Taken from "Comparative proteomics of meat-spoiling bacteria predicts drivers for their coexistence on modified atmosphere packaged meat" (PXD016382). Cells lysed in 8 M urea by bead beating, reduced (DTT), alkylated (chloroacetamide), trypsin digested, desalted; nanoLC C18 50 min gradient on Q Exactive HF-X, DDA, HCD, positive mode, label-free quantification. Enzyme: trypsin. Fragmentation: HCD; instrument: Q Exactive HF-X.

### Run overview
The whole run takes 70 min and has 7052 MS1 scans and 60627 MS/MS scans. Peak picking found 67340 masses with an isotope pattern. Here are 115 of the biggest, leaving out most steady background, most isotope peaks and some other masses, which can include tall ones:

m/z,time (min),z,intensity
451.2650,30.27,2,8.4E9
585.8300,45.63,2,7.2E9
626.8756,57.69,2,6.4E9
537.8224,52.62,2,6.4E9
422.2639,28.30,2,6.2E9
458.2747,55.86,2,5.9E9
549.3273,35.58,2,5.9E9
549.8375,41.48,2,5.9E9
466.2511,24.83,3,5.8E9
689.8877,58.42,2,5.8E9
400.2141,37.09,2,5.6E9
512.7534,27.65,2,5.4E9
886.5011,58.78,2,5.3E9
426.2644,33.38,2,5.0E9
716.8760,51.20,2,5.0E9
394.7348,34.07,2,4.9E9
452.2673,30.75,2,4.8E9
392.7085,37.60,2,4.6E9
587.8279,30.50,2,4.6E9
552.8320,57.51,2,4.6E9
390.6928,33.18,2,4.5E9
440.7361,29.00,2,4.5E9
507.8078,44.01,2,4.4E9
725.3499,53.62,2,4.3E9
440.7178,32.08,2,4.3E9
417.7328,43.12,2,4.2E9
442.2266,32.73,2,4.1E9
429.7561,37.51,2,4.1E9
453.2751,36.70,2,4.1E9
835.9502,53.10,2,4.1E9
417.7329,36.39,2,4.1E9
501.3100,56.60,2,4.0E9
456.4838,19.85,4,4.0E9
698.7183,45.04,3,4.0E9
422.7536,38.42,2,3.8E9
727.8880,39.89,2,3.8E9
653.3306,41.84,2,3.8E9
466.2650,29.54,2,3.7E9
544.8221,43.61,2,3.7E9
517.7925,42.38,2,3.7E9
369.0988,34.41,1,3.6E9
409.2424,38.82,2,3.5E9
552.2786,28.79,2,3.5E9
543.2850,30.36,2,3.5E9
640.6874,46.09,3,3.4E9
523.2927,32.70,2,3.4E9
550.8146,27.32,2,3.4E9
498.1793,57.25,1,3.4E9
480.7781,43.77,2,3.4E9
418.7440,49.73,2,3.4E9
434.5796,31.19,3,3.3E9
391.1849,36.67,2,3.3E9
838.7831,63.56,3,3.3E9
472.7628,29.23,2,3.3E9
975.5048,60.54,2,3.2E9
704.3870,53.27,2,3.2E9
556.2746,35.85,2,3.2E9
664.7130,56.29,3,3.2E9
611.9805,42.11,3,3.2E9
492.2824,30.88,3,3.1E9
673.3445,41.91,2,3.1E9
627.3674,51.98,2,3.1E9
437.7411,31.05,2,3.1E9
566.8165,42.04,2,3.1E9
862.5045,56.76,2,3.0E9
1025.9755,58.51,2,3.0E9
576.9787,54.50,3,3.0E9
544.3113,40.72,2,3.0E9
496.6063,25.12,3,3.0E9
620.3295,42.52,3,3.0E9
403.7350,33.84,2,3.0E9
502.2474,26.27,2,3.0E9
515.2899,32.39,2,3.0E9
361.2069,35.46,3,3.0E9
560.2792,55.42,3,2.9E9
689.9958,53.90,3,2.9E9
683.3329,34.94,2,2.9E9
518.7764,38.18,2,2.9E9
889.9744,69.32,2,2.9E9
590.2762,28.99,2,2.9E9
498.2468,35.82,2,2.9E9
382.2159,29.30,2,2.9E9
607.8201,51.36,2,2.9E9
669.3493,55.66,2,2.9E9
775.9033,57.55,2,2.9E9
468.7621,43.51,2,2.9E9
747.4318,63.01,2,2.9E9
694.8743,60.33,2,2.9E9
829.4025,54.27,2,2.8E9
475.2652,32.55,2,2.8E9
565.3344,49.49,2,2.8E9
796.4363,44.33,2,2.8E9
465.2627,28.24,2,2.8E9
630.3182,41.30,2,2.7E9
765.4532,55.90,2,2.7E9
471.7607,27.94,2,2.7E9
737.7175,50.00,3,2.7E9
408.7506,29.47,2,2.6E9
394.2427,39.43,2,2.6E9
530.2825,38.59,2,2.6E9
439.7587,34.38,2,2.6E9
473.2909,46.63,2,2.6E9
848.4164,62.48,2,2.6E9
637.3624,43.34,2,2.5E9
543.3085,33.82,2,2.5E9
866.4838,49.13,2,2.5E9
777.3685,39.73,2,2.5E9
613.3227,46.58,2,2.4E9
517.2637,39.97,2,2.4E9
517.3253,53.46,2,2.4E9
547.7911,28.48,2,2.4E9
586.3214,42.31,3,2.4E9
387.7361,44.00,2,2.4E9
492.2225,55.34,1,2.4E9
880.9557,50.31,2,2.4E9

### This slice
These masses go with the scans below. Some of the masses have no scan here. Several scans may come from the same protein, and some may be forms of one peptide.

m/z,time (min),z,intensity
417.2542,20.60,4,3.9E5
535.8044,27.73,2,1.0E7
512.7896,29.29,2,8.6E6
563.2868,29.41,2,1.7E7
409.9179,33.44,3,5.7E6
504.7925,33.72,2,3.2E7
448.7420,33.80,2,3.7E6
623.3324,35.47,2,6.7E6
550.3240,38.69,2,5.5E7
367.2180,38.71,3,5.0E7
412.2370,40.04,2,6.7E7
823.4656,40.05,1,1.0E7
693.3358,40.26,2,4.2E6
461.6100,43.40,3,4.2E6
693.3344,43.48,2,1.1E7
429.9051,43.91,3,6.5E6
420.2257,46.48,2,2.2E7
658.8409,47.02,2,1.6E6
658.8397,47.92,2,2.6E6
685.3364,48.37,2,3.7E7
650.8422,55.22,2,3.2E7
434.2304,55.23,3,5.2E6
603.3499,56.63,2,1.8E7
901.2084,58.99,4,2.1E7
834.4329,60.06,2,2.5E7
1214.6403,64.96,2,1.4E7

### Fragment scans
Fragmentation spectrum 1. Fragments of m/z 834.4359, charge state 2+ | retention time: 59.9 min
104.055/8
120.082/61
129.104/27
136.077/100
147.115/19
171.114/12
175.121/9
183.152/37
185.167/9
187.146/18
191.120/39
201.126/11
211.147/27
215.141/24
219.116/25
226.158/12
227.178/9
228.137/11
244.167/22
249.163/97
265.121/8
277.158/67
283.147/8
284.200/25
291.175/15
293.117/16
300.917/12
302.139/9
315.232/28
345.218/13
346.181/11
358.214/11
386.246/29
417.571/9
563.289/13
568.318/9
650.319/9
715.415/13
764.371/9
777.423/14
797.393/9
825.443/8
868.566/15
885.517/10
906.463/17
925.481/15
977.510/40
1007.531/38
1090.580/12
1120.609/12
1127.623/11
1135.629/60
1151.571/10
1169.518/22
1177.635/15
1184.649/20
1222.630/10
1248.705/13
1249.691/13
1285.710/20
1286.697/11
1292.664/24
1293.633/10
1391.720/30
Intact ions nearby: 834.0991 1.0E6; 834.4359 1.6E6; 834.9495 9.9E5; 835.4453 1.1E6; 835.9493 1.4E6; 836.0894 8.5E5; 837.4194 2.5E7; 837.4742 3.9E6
Candidate: YIVDSLAETLSMTPK - 90%
Source protein: TatD family hydrolase (KII88_09495, A0AB35G1M3)
Assignments: imm. M 104.055 | y1-H2O 129.104 | imm. Y 136.077 | y1 147.115 | y2-H2O 226.158 | y2 244.167 | a2 249.163 | b2 277.158 | internal-VDS 302.139 | y3 345.218 | b3-H2O 358.214 | y5 563.289 | y7 777.423 | precursor-H2O++ 825.443 | y8 906.463 | y9 977.510 | y10 1090.580 | y11 1177.635 | y12 1292.664 | y13 1391.720

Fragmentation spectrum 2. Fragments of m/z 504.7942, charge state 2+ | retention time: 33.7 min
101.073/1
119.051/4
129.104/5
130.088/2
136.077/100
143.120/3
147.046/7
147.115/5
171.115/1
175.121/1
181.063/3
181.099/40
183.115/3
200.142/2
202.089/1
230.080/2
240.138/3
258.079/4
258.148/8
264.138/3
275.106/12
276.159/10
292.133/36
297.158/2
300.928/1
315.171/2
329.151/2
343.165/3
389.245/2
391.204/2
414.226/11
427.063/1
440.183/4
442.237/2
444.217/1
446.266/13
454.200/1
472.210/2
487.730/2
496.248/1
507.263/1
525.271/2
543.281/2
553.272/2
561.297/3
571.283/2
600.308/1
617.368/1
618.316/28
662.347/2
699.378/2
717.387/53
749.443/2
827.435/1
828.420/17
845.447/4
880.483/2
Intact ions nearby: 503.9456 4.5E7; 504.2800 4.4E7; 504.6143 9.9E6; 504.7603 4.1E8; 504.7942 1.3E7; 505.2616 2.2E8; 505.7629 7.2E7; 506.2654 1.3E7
Candidate: KMAYQVIR - 50%
Source protein: YutD family protein (KIJ07_06390, A0ABS7V3S9), if the peptide is right
Assignments: imm. Y 136.077 | y1 175.121 | y6 749.443 | y7 880.483

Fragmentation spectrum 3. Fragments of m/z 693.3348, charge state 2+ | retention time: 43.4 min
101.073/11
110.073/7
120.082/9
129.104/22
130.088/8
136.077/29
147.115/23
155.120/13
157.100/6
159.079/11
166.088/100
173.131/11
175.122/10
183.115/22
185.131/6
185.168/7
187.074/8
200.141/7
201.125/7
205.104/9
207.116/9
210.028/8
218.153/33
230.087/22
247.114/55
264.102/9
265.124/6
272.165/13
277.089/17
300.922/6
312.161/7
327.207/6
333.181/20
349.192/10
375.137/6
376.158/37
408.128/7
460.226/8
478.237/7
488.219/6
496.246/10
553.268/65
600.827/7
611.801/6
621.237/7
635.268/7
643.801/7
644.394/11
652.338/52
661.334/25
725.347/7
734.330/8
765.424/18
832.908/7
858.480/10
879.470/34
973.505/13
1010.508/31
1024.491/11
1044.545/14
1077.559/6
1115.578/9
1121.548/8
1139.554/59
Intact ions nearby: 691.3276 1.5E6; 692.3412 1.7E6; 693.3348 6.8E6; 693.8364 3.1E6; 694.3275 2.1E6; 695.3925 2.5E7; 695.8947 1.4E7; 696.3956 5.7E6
Candidate: VM(+15.99)EMNIVGYDAK - 99%
Source protein: TatD family hydrolase (KII88_09495, A0AB35G1M3)
Assignments: y1-H2O 129.104 | y1-NH3 130.088 | imm. Y 136.077 | y1 147.115 | internal-VG 157.100 | internal-DA-CO 159.079 | b2-CH4SO 183.115 | internal-DA 187.074 | y2-H2O 200.141 | y2-NH3 201.125 | y2 218.153 | b2 247.114 | internal-M(+15.99)E 277.089 | b3-CH4SO 312.161 | internal-NIV 327.207 | y3 333.181 | internal-EMN 375.137 | b3 376.158 | internal-M(+15.99)EM 408.128 | y4-H2O 478.237 | y4 496.246 | y5 553.268 | y11-CH4SO++ 611.801 | y11++ 643.801 | y6 652.338 | precursor-CH4SO++ 661.334 | b6 734.330 | y7 765.424 | y8 879.470 | y9 1010.508 | y10-H2O 1121.548 | y10 1139.554

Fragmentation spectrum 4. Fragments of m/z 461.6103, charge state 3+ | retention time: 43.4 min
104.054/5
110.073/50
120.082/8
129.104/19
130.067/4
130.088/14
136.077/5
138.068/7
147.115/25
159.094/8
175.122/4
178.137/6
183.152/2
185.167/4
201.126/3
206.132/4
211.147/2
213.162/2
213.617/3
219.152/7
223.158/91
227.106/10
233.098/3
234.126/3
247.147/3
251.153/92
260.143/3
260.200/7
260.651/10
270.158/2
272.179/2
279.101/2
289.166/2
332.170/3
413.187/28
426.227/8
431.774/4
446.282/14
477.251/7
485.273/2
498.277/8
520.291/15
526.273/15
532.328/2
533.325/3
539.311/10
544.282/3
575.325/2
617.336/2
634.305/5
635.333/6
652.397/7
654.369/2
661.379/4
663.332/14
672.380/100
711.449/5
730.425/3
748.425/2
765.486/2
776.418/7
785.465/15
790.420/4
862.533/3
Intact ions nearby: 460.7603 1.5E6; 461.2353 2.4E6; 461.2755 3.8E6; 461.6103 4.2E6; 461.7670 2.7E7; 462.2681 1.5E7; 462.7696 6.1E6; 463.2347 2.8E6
Candidate: KYDLPIIIHNR picked at isotope +1 - 90%
Source protein: TatD family hydrolase (KII88_09495, A0AB35G1M3)
Assignments: imm. H 110.073 | imm. Y 136.077 | y1 175.122 | y3++ 213.617 | y4++ 270.158 | y2 289.166 | y3 426.227 | y7++ 431.774 | b4 520.291 | y4 539.311 | b5 617.336 | y5 652.397 | b6 730.425 | y6 765.486 | y7 862.533

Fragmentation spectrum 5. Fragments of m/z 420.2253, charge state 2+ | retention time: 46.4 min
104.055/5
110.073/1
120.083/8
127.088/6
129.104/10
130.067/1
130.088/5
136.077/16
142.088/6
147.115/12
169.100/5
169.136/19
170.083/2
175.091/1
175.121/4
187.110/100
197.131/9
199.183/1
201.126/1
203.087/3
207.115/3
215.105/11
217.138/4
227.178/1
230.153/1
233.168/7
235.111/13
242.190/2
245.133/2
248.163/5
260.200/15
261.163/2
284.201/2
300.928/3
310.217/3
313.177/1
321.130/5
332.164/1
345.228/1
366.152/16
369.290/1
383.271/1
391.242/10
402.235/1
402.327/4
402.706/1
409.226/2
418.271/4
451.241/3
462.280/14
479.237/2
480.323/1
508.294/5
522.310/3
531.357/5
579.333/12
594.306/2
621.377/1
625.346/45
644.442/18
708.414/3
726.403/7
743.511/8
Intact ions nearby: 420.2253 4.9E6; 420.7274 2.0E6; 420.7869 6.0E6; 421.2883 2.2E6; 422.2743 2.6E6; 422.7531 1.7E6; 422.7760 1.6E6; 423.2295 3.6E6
Candidate: DVYAMLK - 99%
Source protein: TatD family hydrolase (KII88_09495, A0AB35G1M3)
Assignments: imm. M 104.055 | y1-H2O 129.104 | y1-NH3 130.088 | imm. Y 136.077 | y1 147.115 | internal-AM-CO 175.091 | a2 187.110 | internal-AM 203.087 | internal-YA-CO 207.115 | b2 215.105 | internal-ML-CO 217.138 | internal-YA 235.111 | y2-H2O 242.190 | internal-ML 245.133 | y2 260.200 | y5++ 313.177 | internal-YAM 366.152 | y3 391.242 | y4 462.280 | internal-YAML 479.237 | y5 625.346

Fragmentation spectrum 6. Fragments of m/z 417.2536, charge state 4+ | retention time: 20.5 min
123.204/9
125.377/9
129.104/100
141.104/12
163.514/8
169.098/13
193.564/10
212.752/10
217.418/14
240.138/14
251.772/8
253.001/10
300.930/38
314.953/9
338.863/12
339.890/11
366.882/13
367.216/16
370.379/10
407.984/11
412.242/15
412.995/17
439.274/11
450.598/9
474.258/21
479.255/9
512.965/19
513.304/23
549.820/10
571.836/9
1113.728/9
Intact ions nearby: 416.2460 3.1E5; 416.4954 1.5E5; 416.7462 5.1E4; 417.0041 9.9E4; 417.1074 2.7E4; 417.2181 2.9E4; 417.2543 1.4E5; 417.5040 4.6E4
Candidate: no confident match

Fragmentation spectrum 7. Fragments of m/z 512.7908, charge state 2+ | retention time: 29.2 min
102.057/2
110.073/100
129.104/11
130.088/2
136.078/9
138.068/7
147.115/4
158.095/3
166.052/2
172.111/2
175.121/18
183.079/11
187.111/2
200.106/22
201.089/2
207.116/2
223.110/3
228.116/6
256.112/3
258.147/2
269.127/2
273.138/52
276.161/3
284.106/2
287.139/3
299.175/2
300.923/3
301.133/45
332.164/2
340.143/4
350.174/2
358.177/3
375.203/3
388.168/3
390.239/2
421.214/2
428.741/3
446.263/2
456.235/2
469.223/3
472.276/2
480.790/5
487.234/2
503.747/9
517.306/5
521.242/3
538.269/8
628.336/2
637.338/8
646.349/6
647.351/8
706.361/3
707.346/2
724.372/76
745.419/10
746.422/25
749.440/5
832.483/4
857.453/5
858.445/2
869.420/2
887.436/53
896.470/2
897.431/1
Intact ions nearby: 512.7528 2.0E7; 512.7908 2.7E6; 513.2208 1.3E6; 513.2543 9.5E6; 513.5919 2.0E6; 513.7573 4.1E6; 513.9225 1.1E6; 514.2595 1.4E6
Candidate: KM(+15.99)AYQVIR - 90%
Source protein: YutD family protein (KIJ07_06390, A0ABS7V3S9)
Assignments: imm. Y 136.078 | y1-NH3 158.095 | y1 175.121 | y6 749.440 | y7 896.470

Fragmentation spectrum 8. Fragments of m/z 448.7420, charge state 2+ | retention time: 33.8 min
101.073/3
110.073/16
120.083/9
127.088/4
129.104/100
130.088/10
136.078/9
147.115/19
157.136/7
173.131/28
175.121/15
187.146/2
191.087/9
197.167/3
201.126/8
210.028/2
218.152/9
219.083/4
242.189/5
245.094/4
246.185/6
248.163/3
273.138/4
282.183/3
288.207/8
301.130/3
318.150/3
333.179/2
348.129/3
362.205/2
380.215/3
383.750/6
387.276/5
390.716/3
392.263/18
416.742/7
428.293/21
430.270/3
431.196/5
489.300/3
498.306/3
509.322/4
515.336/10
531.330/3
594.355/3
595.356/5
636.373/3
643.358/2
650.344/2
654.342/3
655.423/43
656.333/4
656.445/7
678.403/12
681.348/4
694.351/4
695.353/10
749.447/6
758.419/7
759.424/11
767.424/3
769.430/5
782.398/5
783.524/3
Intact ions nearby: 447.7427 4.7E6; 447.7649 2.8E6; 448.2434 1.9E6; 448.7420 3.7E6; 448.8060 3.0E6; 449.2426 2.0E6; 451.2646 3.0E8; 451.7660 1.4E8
Candidate: M(+15.99)AYQVIR - 90%
Source protein: YutD family protein (KIJ07_06390, A0ABS7V3S9)
Assignments: imm. Q 101.073 | imm. Y 136.078 | y1 175.121 | a2 191.087 | b2 219.083 | y2 288.207 | b3-CH4SO 318.150 | y3 387.276 | precursor-CH4SO++ 416.742 | y4-NH3 498.306 | y4 515.336 | y5 678.403 | y6 749.447

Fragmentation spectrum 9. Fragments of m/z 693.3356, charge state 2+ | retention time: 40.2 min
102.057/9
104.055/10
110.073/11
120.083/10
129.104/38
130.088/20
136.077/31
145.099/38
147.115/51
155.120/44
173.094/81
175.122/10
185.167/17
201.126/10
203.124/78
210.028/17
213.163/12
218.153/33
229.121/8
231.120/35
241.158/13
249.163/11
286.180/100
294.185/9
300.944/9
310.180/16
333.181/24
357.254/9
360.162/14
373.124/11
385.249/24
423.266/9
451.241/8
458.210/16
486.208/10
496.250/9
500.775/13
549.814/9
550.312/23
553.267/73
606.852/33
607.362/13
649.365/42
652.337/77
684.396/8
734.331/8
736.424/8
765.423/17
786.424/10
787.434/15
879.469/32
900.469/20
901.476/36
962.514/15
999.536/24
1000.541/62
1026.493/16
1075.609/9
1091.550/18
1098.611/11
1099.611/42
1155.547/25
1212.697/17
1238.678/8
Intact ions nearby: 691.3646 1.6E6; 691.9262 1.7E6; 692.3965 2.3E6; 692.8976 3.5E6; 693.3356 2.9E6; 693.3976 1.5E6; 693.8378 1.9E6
Same precursor as scan 3, but 3 min earlier. A modification may sit on another residue here, which would move the fragments between the two sites. The peaks in common include that scan's y1, y2, y3, y4, y5, y6, y7 and y8.
Candidate: VMEM(+15.99)NIVGYDAK - 99%
Source protein: TatD family hydrolase (KII88_09495, A0AB35G1M3)
Assignments: imm. E 102.057 | imm. M 104.055 | y1-H2O 129.104 | y1-NH3 130.088 | imm. Y 136.077 | y1 147.115 | y2-NH3 201.126 | a2 203.124 | y2 218.153 | b2 231.120 | y3 333.181 | b3 360.162 | y4 496.250 | y5 553.267 | y6 652.337 | b6 734.331 | y7 765.423 | y8 879.469 | y9 1026.493 | y10-CH4SO 1091.550 | y10 1155.547
Likely co-fragmented peptide: TALVVNHPELYK (2+), giving b2 173.094 | b3 286.180 | y2 310.180 | b4 385.249 | y3 423.266 | y5 649.365 | y6 786.424 | y7 900.469 | y8 999.536 | y9 1098.611

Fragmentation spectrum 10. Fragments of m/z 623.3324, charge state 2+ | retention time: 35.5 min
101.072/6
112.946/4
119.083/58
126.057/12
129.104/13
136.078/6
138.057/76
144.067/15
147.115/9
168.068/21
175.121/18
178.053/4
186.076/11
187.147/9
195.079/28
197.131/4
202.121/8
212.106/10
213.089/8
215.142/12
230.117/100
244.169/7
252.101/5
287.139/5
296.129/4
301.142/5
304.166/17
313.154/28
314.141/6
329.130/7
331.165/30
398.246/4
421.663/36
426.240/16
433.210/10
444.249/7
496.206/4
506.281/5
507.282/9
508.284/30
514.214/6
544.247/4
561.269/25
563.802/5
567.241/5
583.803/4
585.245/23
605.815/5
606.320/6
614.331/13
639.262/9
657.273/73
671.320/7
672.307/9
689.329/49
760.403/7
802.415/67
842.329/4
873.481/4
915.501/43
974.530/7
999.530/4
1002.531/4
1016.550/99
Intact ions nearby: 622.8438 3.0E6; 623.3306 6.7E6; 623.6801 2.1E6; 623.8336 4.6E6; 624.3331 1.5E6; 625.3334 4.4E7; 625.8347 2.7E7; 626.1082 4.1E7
Candidate: TQTLLQQEER - 99%
Source protein: YutD family protein (KIJ07_06390, A0ABS7V3S9)
Assignments: imm. Q 101.072 | y1 175.121 | internal-TL-CO 187.147 | internal-TL-H2O 197.131 | a2 202.121 | b2-H2O 212.106 | b2-NH3 213.089 | internal-TL 215.142 | b2 230.117 | y2-NH3 287.139 | y2 304.166 | b3-H2O 313.154 | b3-NH3 314.141 | b3 331.165 | b4-H2O 426.240 | y3 433.210 | b4 444.249 | y4-NH3 544.247 | y4 561.269 | y9-H2O++ 563.802 | precursor-H2O++ 614.331 | y5-H2O 671.320 | y5-NH3 672.307 | y5 689.329 | y6 802.415 | y7 915.501 | y8-NH3 999.530 | y8 1016.550

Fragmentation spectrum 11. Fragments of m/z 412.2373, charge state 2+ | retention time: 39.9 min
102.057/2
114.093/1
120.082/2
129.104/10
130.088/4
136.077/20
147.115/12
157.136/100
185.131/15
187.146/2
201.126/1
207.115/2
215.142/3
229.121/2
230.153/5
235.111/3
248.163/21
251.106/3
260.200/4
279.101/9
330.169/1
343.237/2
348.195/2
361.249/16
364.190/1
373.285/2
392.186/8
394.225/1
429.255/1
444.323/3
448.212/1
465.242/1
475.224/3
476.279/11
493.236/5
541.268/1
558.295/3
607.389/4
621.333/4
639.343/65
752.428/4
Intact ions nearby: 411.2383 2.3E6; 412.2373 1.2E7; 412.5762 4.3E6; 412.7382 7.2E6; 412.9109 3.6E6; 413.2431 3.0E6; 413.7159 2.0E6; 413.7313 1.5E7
Candidate: AIYDLTK - 99%
Source protein: TatD family hydrolase (KII88_09495, A0AB35G1M3)
Assignments: y1-H2O 129.104 | y1-NH3 130.088 | imm. Y 136.077 | y1 147.115 | a2 157.136 | b2 185.131 | internal-LT-CO 187.146 | internal-DL-CO 201.126 | internal-LT 215.142 | internal-DL 229.121 | y2-H2O 230.153 | y2 248.163 | internal-YD-CO 251.106 | internal-YD 279.101 | internal-DLT 330.169 | y3-H2O 343.237 | b3 348.195 | y3 361.249 | internal-IYD 392.186 | y4 476.279 | internal-YDLT 493.236 | b5-H2O 558.295 | y5-H2O 621.333 | y5 639.343 | y6 752.428

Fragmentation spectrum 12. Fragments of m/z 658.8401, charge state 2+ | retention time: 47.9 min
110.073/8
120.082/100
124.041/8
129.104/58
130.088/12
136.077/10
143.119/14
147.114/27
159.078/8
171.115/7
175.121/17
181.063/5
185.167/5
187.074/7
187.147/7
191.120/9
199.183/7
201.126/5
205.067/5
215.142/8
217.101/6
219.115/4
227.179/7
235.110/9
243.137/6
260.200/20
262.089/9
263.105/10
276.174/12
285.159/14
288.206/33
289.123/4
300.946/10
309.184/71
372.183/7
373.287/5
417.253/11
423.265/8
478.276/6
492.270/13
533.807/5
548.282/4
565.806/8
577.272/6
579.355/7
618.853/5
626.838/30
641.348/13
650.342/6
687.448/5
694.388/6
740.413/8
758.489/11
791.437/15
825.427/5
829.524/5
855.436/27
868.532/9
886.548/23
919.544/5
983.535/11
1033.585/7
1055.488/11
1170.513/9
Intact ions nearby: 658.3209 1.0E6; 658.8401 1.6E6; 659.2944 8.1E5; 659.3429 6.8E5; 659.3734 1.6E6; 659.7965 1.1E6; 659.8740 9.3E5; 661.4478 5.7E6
Candidate: DAFKDVYAM(+15.99)LK - 99%
Source protein: TatD family hydrolase (KII88_09495, A0AB35G1M3)
Assignments: imm. F 120.082 | y1-H2O 129.104 | y1-NH3 130.088 | imm. Y 136.077 | y1 147.114 | a2 159.078 | b2 187.074 | y2 260.200 | y4 478.276 | y8++ 492.270 | y9-CH4SO++ 533.807 | y9++ 565.806 | b5 577.272 | precursor-CH4SO++ 626.838 | y6 740.413 | y7-CH4SO 791.437 | y7 855.436 | y8 983.535
Likely co-fragmented peptide: GINM(+15.99)GAANSILIK (2+), giving b2 171.115 | b3 285.159 | y3 373.287 | y6 687.448 | y7 758.489 | y8 829.524 | y9 886.548 | y10 1033.585

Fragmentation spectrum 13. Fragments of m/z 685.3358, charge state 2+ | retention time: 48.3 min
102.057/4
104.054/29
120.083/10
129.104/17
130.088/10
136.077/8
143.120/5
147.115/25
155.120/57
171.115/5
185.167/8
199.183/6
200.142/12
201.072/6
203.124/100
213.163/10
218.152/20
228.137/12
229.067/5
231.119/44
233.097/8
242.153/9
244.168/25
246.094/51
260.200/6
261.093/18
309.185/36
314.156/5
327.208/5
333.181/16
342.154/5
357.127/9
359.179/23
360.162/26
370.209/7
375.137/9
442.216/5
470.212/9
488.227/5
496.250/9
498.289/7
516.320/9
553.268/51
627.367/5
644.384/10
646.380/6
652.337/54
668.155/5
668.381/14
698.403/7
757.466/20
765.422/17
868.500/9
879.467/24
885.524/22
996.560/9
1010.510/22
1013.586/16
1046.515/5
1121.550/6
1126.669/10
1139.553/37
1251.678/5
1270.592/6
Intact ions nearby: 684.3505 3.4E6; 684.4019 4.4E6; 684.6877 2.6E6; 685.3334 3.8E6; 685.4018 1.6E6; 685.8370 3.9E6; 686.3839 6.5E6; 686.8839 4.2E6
Relative to scan 3, this peptide measures about 16.00 Da lighter. Recurring here: that scan's y3, y4, y5, y6, y7, y8, y9 and y10. Moved by the same mass: that scan's b2 to 231.119, b3 to 360.162.
Candidate: VMEMNIVGYDAK - 99%
Source protein: TatD family hydrolase (KII88_09495, A0AB35G1M3)
Assignments: imm. E 102.057 | imm. M 104.054 | y1-H2O 129.104 | y1-NH3 130.088 | imm. Y 136.077 | y1 147.115 | internal-IV-CO 185.167 | y2-H2O 200.142 | a2 203.124 | internal-IV 213.163 | y2 218.152 | internal-NI 228.137 | b2 231.119 | internal-ME-CO 233.097 | internal-MN 246.094 | internal-ME 261.093 | internal-NIV 327.208 | y3 333.181 | b3-H2O 342.154 | internal-EMN-H2O 357.127 | internal-MNI 359.179 | b3 360.162 | internal-EMN 375.137 | internal-EMNI 488.227 | y4 496.250 | y5 553.268 | y6 652.337 | y7 765.422 | y8 879.467 | y9 1010.510 | y10-H2O 1121.550 | y10 1139.553 | y11 1270.592

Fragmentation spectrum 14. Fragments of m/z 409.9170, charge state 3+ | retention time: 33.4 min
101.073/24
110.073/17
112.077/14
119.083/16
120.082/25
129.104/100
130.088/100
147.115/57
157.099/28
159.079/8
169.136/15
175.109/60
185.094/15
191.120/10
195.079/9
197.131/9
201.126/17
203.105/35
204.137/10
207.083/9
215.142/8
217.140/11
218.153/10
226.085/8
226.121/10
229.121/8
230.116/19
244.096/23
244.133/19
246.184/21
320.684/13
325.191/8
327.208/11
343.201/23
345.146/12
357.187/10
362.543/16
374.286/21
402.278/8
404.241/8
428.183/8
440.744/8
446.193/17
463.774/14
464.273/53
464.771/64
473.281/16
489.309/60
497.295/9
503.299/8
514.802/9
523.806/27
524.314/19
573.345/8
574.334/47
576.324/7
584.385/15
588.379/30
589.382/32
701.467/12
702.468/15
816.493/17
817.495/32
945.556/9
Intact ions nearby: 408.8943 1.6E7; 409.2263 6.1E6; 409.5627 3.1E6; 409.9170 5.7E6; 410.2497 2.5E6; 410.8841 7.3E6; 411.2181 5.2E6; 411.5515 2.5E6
Candidate: KAFQTHLALAK - 99%
Source protein: TatD family hydrolase (KII88_09495, A0AB35G1M3)
Assignments: imm. Q 101.073 | imm. H 110.073 | imm. F 120.082 | y1-H2O 129.104 | y1-NH3 130.088 | y1 147.115 | y2-NH3 201.126 | y2 218.153 | b6++ 357.187 | y4 402.278 | precursor-NH3+++ 404.241 | b8-NH3++ 440.744 | b9-NH3++ 497.295 | y9++ 514.802 | b5 576.324

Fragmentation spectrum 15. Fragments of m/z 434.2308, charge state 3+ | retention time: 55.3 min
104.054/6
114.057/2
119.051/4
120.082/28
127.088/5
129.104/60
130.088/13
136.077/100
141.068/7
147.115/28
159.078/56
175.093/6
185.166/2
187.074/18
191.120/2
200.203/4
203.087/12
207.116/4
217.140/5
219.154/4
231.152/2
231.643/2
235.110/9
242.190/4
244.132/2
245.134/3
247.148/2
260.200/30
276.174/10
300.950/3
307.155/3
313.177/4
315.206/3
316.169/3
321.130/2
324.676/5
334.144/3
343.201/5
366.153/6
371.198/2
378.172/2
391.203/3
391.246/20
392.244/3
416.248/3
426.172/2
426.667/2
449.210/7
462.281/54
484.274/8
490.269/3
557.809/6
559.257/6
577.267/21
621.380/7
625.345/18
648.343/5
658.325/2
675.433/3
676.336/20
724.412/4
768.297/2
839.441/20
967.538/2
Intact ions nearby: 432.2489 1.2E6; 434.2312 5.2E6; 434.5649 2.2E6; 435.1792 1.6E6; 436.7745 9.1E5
Compared with scan 12, the neutral mass is about 16.00 Da lighter. Recurring here: scan 12's b2, b5, y1 and y2. Moved by the same mass, divided by the ion's charge: that scan's y4 to 462.281, y6 to 724.412, y7 to 839.441, y8 to 967.538, y8++ to 484.274.
Candidate: DAFKDVYAMLK - 99%
Source protein: TatD family hydrolase (KII88_09495, A0AB35G1M3)
Assignments: imm. M 104.054 | imm. F 120.082 | y1-H2O 129.104 | y1-NH3 130.088 | imm. Y 136.077 | y1 147.115 | a2 159.078 | internal-AM-CO 175.093 | b2 187.074 | internal-AM 203.087 | internal-YA-CO 207.116 | internal-ML-CO 217.140 | y4++ 231.643 | internal-YA 235.110 | y2-H2O 242.190 | internal-KD 244.132 | internal-ML 245.134 | y2 260.200 | internal-FK 276.174 | y5++ 313.177 | b3 334.144 | internal-KDV 343.201 | internal-YAM 366.153 | internal-DVY 378.172 | internal-FKD 391.203 | y3 391.246 | internal-DVYA 449.210 | y4 462.281 | y8++ 484.274 | internal-FKDV 490.269 | y9++ 557.809 | b5-H2O 559.257 | b5 577.267 | y5 625.345 | a6 648.343 | b6-H2O 658.325 | b6 676.336 | y6 724.412 | y7 839.441 | y8 967.538

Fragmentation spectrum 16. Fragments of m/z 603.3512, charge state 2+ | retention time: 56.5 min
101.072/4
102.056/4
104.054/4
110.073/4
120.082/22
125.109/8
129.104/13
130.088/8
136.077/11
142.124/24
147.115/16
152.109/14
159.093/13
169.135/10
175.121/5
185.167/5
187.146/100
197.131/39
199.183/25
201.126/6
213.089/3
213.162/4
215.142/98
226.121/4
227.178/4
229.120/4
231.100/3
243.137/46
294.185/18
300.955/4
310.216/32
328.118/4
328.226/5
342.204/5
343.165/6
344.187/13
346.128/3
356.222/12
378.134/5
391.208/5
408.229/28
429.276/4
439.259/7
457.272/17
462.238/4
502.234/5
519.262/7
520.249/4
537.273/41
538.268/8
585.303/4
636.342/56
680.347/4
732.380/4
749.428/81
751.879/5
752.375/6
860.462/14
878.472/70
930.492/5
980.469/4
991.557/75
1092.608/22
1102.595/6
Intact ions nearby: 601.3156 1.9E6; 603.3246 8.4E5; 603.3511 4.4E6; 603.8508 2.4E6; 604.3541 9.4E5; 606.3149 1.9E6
Candidate: LTLELVENFK - 99%
Source protein: YutD family protein (KIJ07_06390, A0ABS7V3S9)
Assignments: imm. E 102.056 | imm. F 120.082 | y1-H2O 129.104 | y1-NH3 130.088 | y1 147.115 | internal-LV-CO 185.167 | a2 187.146 | b2-H2O 197.131 | internal-VE-CO 201.126 | internal-LV 213.162 | b2 215.142 | internal-VE 229.120 | internal-LE 243.137 | y2 294.185 | b3-H2O 310.216 | b3 328.226 | internal-ELV 342.204 | internal-VEN 343.165 | internal-TLE 344.187 | internal-LEL 356.222 | y3 408.229 | a4 429.276 | b4-H2O 439.259 | b4 457.272 | y4-H2O 519.262 | y4-NH3 520.249 | y4 537.273 | y5 636.342 | y6 749.428 | y7-H2O 860.462 | y7 878.472 | y8 991.557 | y9 1092.608

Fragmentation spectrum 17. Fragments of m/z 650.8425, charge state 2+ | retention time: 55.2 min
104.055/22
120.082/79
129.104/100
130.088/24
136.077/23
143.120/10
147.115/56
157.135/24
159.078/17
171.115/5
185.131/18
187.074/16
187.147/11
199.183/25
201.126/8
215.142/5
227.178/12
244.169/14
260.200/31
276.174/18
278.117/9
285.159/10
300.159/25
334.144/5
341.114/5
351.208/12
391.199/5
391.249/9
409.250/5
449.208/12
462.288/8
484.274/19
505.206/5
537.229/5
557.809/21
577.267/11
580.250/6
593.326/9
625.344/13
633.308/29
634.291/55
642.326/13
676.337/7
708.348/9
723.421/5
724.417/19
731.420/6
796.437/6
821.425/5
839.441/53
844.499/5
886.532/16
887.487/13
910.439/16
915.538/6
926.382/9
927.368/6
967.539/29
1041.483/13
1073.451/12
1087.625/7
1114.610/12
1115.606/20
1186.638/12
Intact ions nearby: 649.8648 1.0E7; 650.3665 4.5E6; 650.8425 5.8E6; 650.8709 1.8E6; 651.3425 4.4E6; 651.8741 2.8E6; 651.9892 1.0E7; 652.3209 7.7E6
Same neutral mass as scan 15, at another charge and at about the same time. The peaks in common include that scan's y1, y2, y5, y6, y7, y8, y8++ and y9++.
Candidate: DAFKDVYAMLK - 99%
Source protein: TatD family hydrolase (KII88_09495, A0AB35G1M3)
Assignments: imm. M 104.055 | imm. F 120.082 | y1-H2O 129.104 | y1-NH3 130.088 | imm. Y 136.077 | y1 147.115 | a2 159.078 | b2 187.074 | y2 260.200 | internal-FK 276.174 | b3 334.144 | internal-FKD 391.199 | internal-DVYA 449.208 | y8++ 484.274 | y9++ 557.809 | b5 577.267 | y10++ 593.326 | y5 625.344 | precursor-NH3++ 642.326 | b6 676.337 | y6 724.417 | y7-H2O 821.425 | y7 839.441 | b8 910.439 | y8 967.539 | b9 1041.483 | y9 1114.610

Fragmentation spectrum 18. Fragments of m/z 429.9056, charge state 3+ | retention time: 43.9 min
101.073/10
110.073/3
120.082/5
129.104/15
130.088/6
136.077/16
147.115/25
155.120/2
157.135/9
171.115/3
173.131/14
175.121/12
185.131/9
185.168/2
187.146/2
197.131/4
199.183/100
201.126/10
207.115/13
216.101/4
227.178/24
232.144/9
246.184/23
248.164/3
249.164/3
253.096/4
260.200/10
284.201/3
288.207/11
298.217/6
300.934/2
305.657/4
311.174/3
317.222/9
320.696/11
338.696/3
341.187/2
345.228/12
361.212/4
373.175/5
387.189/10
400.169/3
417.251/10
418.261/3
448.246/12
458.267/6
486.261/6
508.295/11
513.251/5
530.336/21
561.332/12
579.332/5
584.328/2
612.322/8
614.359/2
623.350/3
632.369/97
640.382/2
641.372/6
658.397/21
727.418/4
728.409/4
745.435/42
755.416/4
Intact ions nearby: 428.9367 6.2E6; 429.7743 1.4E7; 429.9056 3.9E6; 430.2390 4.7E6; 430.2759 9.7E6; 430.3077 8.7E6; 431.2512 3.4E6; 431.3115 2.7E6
Candidate: LFHDVPAYIGR - 90%
Source protein: TatD family hydrolase (KII88_09495, A0AB35G1M3)
Assignments: imm. H 110.073 | imm. F 120.082 | imm. Y 136.077 | y1 175.121 | y2 232.144 | y6++ 338.696 | y3 345.228 | y4 508.295 | b4 513.251 | y5 579.332 | a5 584.328 | b5 612.322
Likely co-fragmented peptide: LIALSDVK (2+), giving y1 147.115 | b2 227.178 | y2 246.184 | b3 298.217 | y3 361.212 | y4 448.246 | y5 561.332 | y6 632.369

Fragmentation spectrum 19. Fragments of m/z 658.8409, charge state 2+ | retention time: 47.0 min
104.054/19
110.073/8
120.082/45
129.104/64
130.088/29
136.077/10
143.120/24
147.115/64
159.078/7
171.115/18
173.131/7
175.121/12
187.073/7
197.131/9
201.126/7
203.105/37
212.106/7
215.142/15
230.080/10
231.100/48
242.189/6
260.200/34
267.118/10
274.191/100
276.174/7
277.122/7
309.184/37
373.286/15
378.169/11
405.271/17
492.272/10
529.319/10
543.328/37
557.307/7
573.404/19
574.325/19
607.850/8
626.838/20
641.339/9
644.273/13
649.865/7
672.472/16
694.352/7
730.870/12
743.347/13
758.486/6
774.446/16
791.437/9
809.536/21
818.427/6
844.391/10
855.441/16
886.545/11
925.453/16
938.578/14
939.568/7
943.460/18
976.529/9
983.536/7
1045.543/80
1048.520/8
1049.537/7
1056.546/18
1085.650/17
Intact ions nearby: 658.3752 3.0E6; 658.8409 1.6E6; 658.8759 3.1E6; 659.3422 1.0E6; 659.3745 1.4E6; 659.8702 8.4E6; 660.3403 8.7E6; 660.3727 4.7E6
Same precursor as scan 12. The peaks in common include that scan's b2, y1, y2, y7, y8 and y8++.
Candidate: DAFKDVYAM(+15.99)LK - 99%
Source protein: TatD family hydrolase (KII88_09495, A0AB35G1M3)
Assignments: imm. M 104.054 | imm. F 120.082 | y1-H2O 129.104 | y1-NH3 130.088 | imm. Y 136.077 | y1 147.115 | a2 159.078 | b2 187.073 | y2-H2O 242.189 | y2 260.200 | y8++ 492.272 | precursor-CH4SO++ 626.838 | y5 641.339 | y7-CH4SO 791.437 | y7 855.441 | y8 983.536
Likely co-fragmented peptide: TEFEHVTVLLK (2+), giving b2 231.100 | y3 373.286 | b3 378.169 | y5 573.404 | b5 644.273 | y6 672.472 | b6 743.347 | y7 809.536 | b7 844.391 | y8 938.578 | b8 943.460 | b9 1056.546 | y9 1085.650

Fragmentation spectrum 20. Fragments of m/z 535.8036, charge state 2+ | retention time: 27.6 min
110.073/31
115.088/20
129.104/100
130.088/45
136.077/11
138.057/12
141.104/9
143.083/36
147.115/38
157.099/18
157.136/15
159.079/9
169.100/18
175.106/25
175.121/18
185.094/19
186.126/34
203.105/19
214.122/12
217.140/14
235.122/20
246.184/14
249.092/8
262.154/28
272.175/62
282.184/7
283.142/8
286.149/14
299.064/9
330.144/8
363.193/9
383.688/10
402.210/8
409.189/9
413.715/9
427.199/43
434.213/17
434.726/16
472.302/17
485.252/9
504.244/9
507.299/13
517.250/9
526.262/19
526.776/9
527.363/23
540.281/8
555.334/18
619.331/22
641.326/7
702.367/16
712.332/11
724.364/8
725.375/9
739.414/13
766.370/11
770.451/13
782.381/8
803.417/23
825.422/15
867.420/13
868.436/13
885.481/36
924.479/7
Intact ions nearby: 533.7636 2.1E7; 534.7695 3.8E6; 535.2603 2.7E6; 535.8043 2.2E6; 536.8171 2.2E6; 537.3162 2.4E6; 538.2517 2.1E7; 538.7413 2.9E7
Candidate: GKDNEPALVK - 99%
Source protein: TatD family hydrolase (KII88_09495, A0AB35G1M3)
Assignments: y1-H2O 129.104 | y1-NH3 130.088 | y1 147.115 | b2-NH3 169.100 | b2 186.126 | y2 246.184 | internal-PAL 282.184 | b3-H2O 283.142 | y8-NH3++ 434.726 | y5 527.363 | b7 712.332 | y7 770.451 | b8 825.422 | y8 885.481

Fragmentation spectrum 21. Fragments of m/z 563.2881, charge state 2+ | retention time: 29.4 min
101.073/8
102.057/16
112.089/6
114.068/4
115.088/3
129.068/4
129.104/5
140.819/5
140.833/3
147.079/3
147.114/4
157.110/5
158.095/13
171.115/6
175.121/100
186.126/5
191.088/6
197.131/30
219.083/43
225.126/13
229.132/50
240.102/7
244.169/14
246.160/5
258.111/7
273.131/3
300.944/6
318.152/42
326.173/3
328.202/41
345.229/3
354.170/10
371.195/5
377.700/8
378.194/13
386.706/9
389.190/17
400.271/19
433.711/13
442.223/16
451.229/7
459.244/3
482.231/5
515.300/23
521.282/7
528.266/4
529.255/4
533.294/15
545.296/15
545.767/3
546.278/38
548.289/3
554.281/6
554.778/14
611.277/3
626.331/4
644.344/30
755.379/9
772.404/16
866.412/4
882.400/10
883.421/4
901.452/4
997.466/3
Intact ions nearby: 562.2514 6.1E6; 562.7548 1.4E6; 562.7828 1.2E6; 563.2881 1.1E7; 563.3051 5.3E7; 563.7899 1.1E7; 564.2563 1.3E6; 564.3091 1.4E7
Candidate: (-17.03)-QLEQEDRPK - 99%
Source protein: YutD family protein (KIJ07_06390, A0ABS7V3S9)
Assignments: imm. Q 101.073 | imm. E 102.057 | imm. R-NH3 112.089 | y1-H2O 129.104 | y1 147.114 | a2 197.131 | b2 225.126 | y2 244.169 | a3 326.173 | b3 354.170 | internal-LEQ 371.195 | y6-H2O++ 377.700 | y6-NH3++ 378.194 | y6++ 386.706 | y3 400.271 | y7-H2O++ 442.223 | y7++ 451.229 | b4 482.231 | y4 515.300 | precursor-H2O++ 554.281 | precursor-NH3++ 554.778 | b5 611.277 | y5-H2O 626.331 | y5 644.344 | y6-NH3 755.379 | y6 772.404 | b7 882.400 | y7 901.452

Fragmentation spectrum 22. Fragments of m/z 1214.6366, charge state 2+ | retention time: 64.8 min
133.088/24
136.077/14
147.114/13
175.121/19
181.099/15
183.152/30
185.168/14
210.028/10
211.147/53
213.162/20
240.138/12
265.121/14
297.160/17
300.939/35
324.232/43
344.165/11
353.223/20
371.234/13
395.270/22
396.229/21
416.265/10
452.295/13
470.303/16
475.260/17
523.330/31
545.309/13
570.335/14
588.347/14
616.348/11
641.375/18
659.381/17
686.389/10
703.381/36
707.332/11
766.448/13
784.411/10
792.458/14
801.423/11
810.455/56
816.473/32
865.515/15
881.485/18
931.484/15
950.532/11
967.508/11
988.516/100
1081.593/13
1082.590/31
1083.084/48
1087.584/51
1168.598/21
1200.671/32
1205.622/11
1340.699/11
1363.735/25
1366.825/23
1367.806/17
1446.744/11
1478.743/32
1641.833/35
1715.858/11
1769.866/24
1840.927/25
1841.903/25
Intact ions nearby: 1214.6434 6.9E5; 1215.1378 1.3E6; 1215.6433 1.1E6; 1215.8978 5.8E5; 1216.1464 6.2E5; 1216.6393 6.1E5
Candidate: YTPLLAQYDYLVGDISAEQLR - 99%
Source protein: YutD family protein (KIJ07_06390, A0ABS7V3S9)
Assignments: imm. Y 136.077 | y1 175.121 | internal-PL-CO 183.152 | internal-LV-CO 185.168 | internal-PL 211.147 | internal-LV 213.162 | b2 265.121 | internal-PLL 324.232 | b3-H2O 344.165 | internal-PLLA 395.270 | y3 416.265 | b4 475.260 | internal-PLLAQ 523.330 | y4 545.309 | b5-H2O 570.335 | b5 588.347 | y5 616.348 | b6-H2O 641.375 | b6 659.381 | y6 703.381 | y7 816.473 | y9 988.516 | y10 1087.584 | y11 1200.671 | precursor-H2O++ 1205.622 | y12 1363.735 | y14 1641.833 | y16 1840.927

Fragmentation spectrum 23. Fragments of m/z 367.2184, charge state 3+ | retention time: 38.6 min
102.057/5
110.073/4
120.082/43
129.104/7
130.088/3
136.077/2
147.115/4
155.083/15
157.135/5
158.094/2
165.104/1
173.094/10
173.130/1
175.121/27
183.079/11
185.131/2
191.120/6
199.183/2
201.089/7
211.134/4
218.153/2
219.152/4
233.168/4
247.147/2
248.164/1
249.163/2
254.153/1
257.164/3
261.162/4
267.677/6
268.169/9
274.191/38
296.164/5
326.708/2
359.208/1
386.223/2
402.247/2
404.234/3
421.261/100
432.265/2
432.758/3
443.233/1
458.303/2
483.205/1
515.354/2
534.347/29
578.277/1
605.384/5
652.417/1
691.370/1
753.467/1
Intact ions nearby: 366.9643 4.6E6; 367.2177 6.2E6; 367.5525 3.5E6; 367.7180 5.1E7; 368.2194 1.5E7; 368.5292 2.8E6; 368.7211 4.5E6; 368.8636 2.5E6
Candidate: AFQTHLALAK - 99%
Source protein: TatD family hydrolase (KII88_09495, A0AB35G1M3)
Assignments: imm. H 110.073 | imm. F 120.082 | y1-H2O 129.104 | y1-NH3 130.088 | y1 147.115 | a2 191.120 | y2 218.153 | y6++ 326.708 | y8-H2O++ 432.265 | y8-NH3++ 432.758 | y5 515.354 | y6 652.417 | y7 753.467

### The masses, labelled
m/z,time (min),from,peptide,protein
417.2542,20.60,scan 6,unknown,-
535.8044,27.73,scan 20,GKDNEPALVK,TatD family hydrolase (A0AB35G1M3)
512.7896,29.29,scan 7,KM(+15.99)AYQVIR,YutD family protein (A0ABS7V3S9)
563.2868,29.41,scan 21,(-17.03)-QLEQEDRPK,YutD family protein (A0ABS7V3S9)
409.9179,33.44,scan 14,KAFQTHLALAK,TatD family hydrolase (A0AB35G1M3)
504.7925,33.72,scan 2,KMAYQVIR (uncertain),"YutD family protein (A0ABS7V3S9), if the peptide is right"
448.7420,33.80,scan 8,M(+15.99)AYQVIR,YutD family protein (A0ABS7V3S9)
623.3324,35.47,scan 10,TQTLLQQEER,YutD family protein (A0ABS7V3S9)
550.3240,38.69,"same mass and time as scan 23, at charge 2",AFQTHLALAK,TatD family hydrolase (A0AB35G1M3)
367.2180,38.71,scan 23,AFQTHLALAK,TatD family hydrolase (A0AB35G1M3)
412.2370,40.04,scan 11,AIYDLTK,TatD family hydrolase (A0AB35G1M3)
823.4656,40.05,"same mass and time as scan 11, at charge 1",AIYDLTK,TatD family hydrolase (A0AB35G1M3)
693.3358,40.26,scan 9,VMEM(+15.99)NIVGYDAK,TatD family hydrolase (A0AB35G1M3)
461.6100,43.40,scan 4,KYDLPIIIHNR picked at isotope +1,TatD family hydrolase (A0AB35G1M3)
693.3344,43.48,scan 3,VM(+15.99)EMNIVGYDAK,TatD family hydrolase (A0AB35G1M3)
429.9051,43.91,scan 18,LFHDVPAYIGR,TatD family hydrolase (A0AB35G1M3)
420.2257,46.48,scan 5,DVYAMLK,TatD family hydrolase (A0AB35G1M3)
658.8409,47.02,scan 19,DAFKDVYAM(+15.99)LK,TatD family hydrolase (A0AB35G1M3)
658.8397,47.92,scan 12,DAFKDVYAM(+15.99)LK,TatD family hydrolase (A0AB35G1M3)
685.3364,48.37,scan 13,VMEMNIVGYDAK,TatD family hydrolase (A0AB35G1M3)
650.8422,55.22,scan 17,DAFKDVYAMLK,TatD family hydrolase (A0AB35G1M3)
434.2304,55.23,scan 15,DAFKDVYAMLK,TatD family hydrolase (A0AB35G1M3)
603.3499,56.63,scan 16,LTLELVENFK,YutD family protein (A0ABS7V3S9)
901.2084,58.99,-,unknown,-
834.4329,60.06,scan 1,YIVDSLAETLSMTPK,TatD family hydrolase (A0AB35G1M3)
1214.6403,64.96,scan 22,YTPLLAQYDYLVGDISAEQLR,YutD family protein (A0ABS7V3S9)

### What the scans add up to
- Scans 1, 3, 4, 5, 9, 11, 12, 13, 14, 15, 17, 18, 19, 20 and 23: 10 peptides of TatD family hydrolase (KII88_09495, A0AB35G1M3). These scans cover residues 2-8, 25-35, 41-52, 120-152 and 223-247 of its 265 residues.
- Scans 7, 8, 10, 16, 21 and 22: 6 peptides of YutD family protein (KIJ07_06390, A0ABS7V3S9). These scans cover residues 8-25, 35-44, 56-76 and 120-128 of its 176 residues. Scan 2 may belong here too.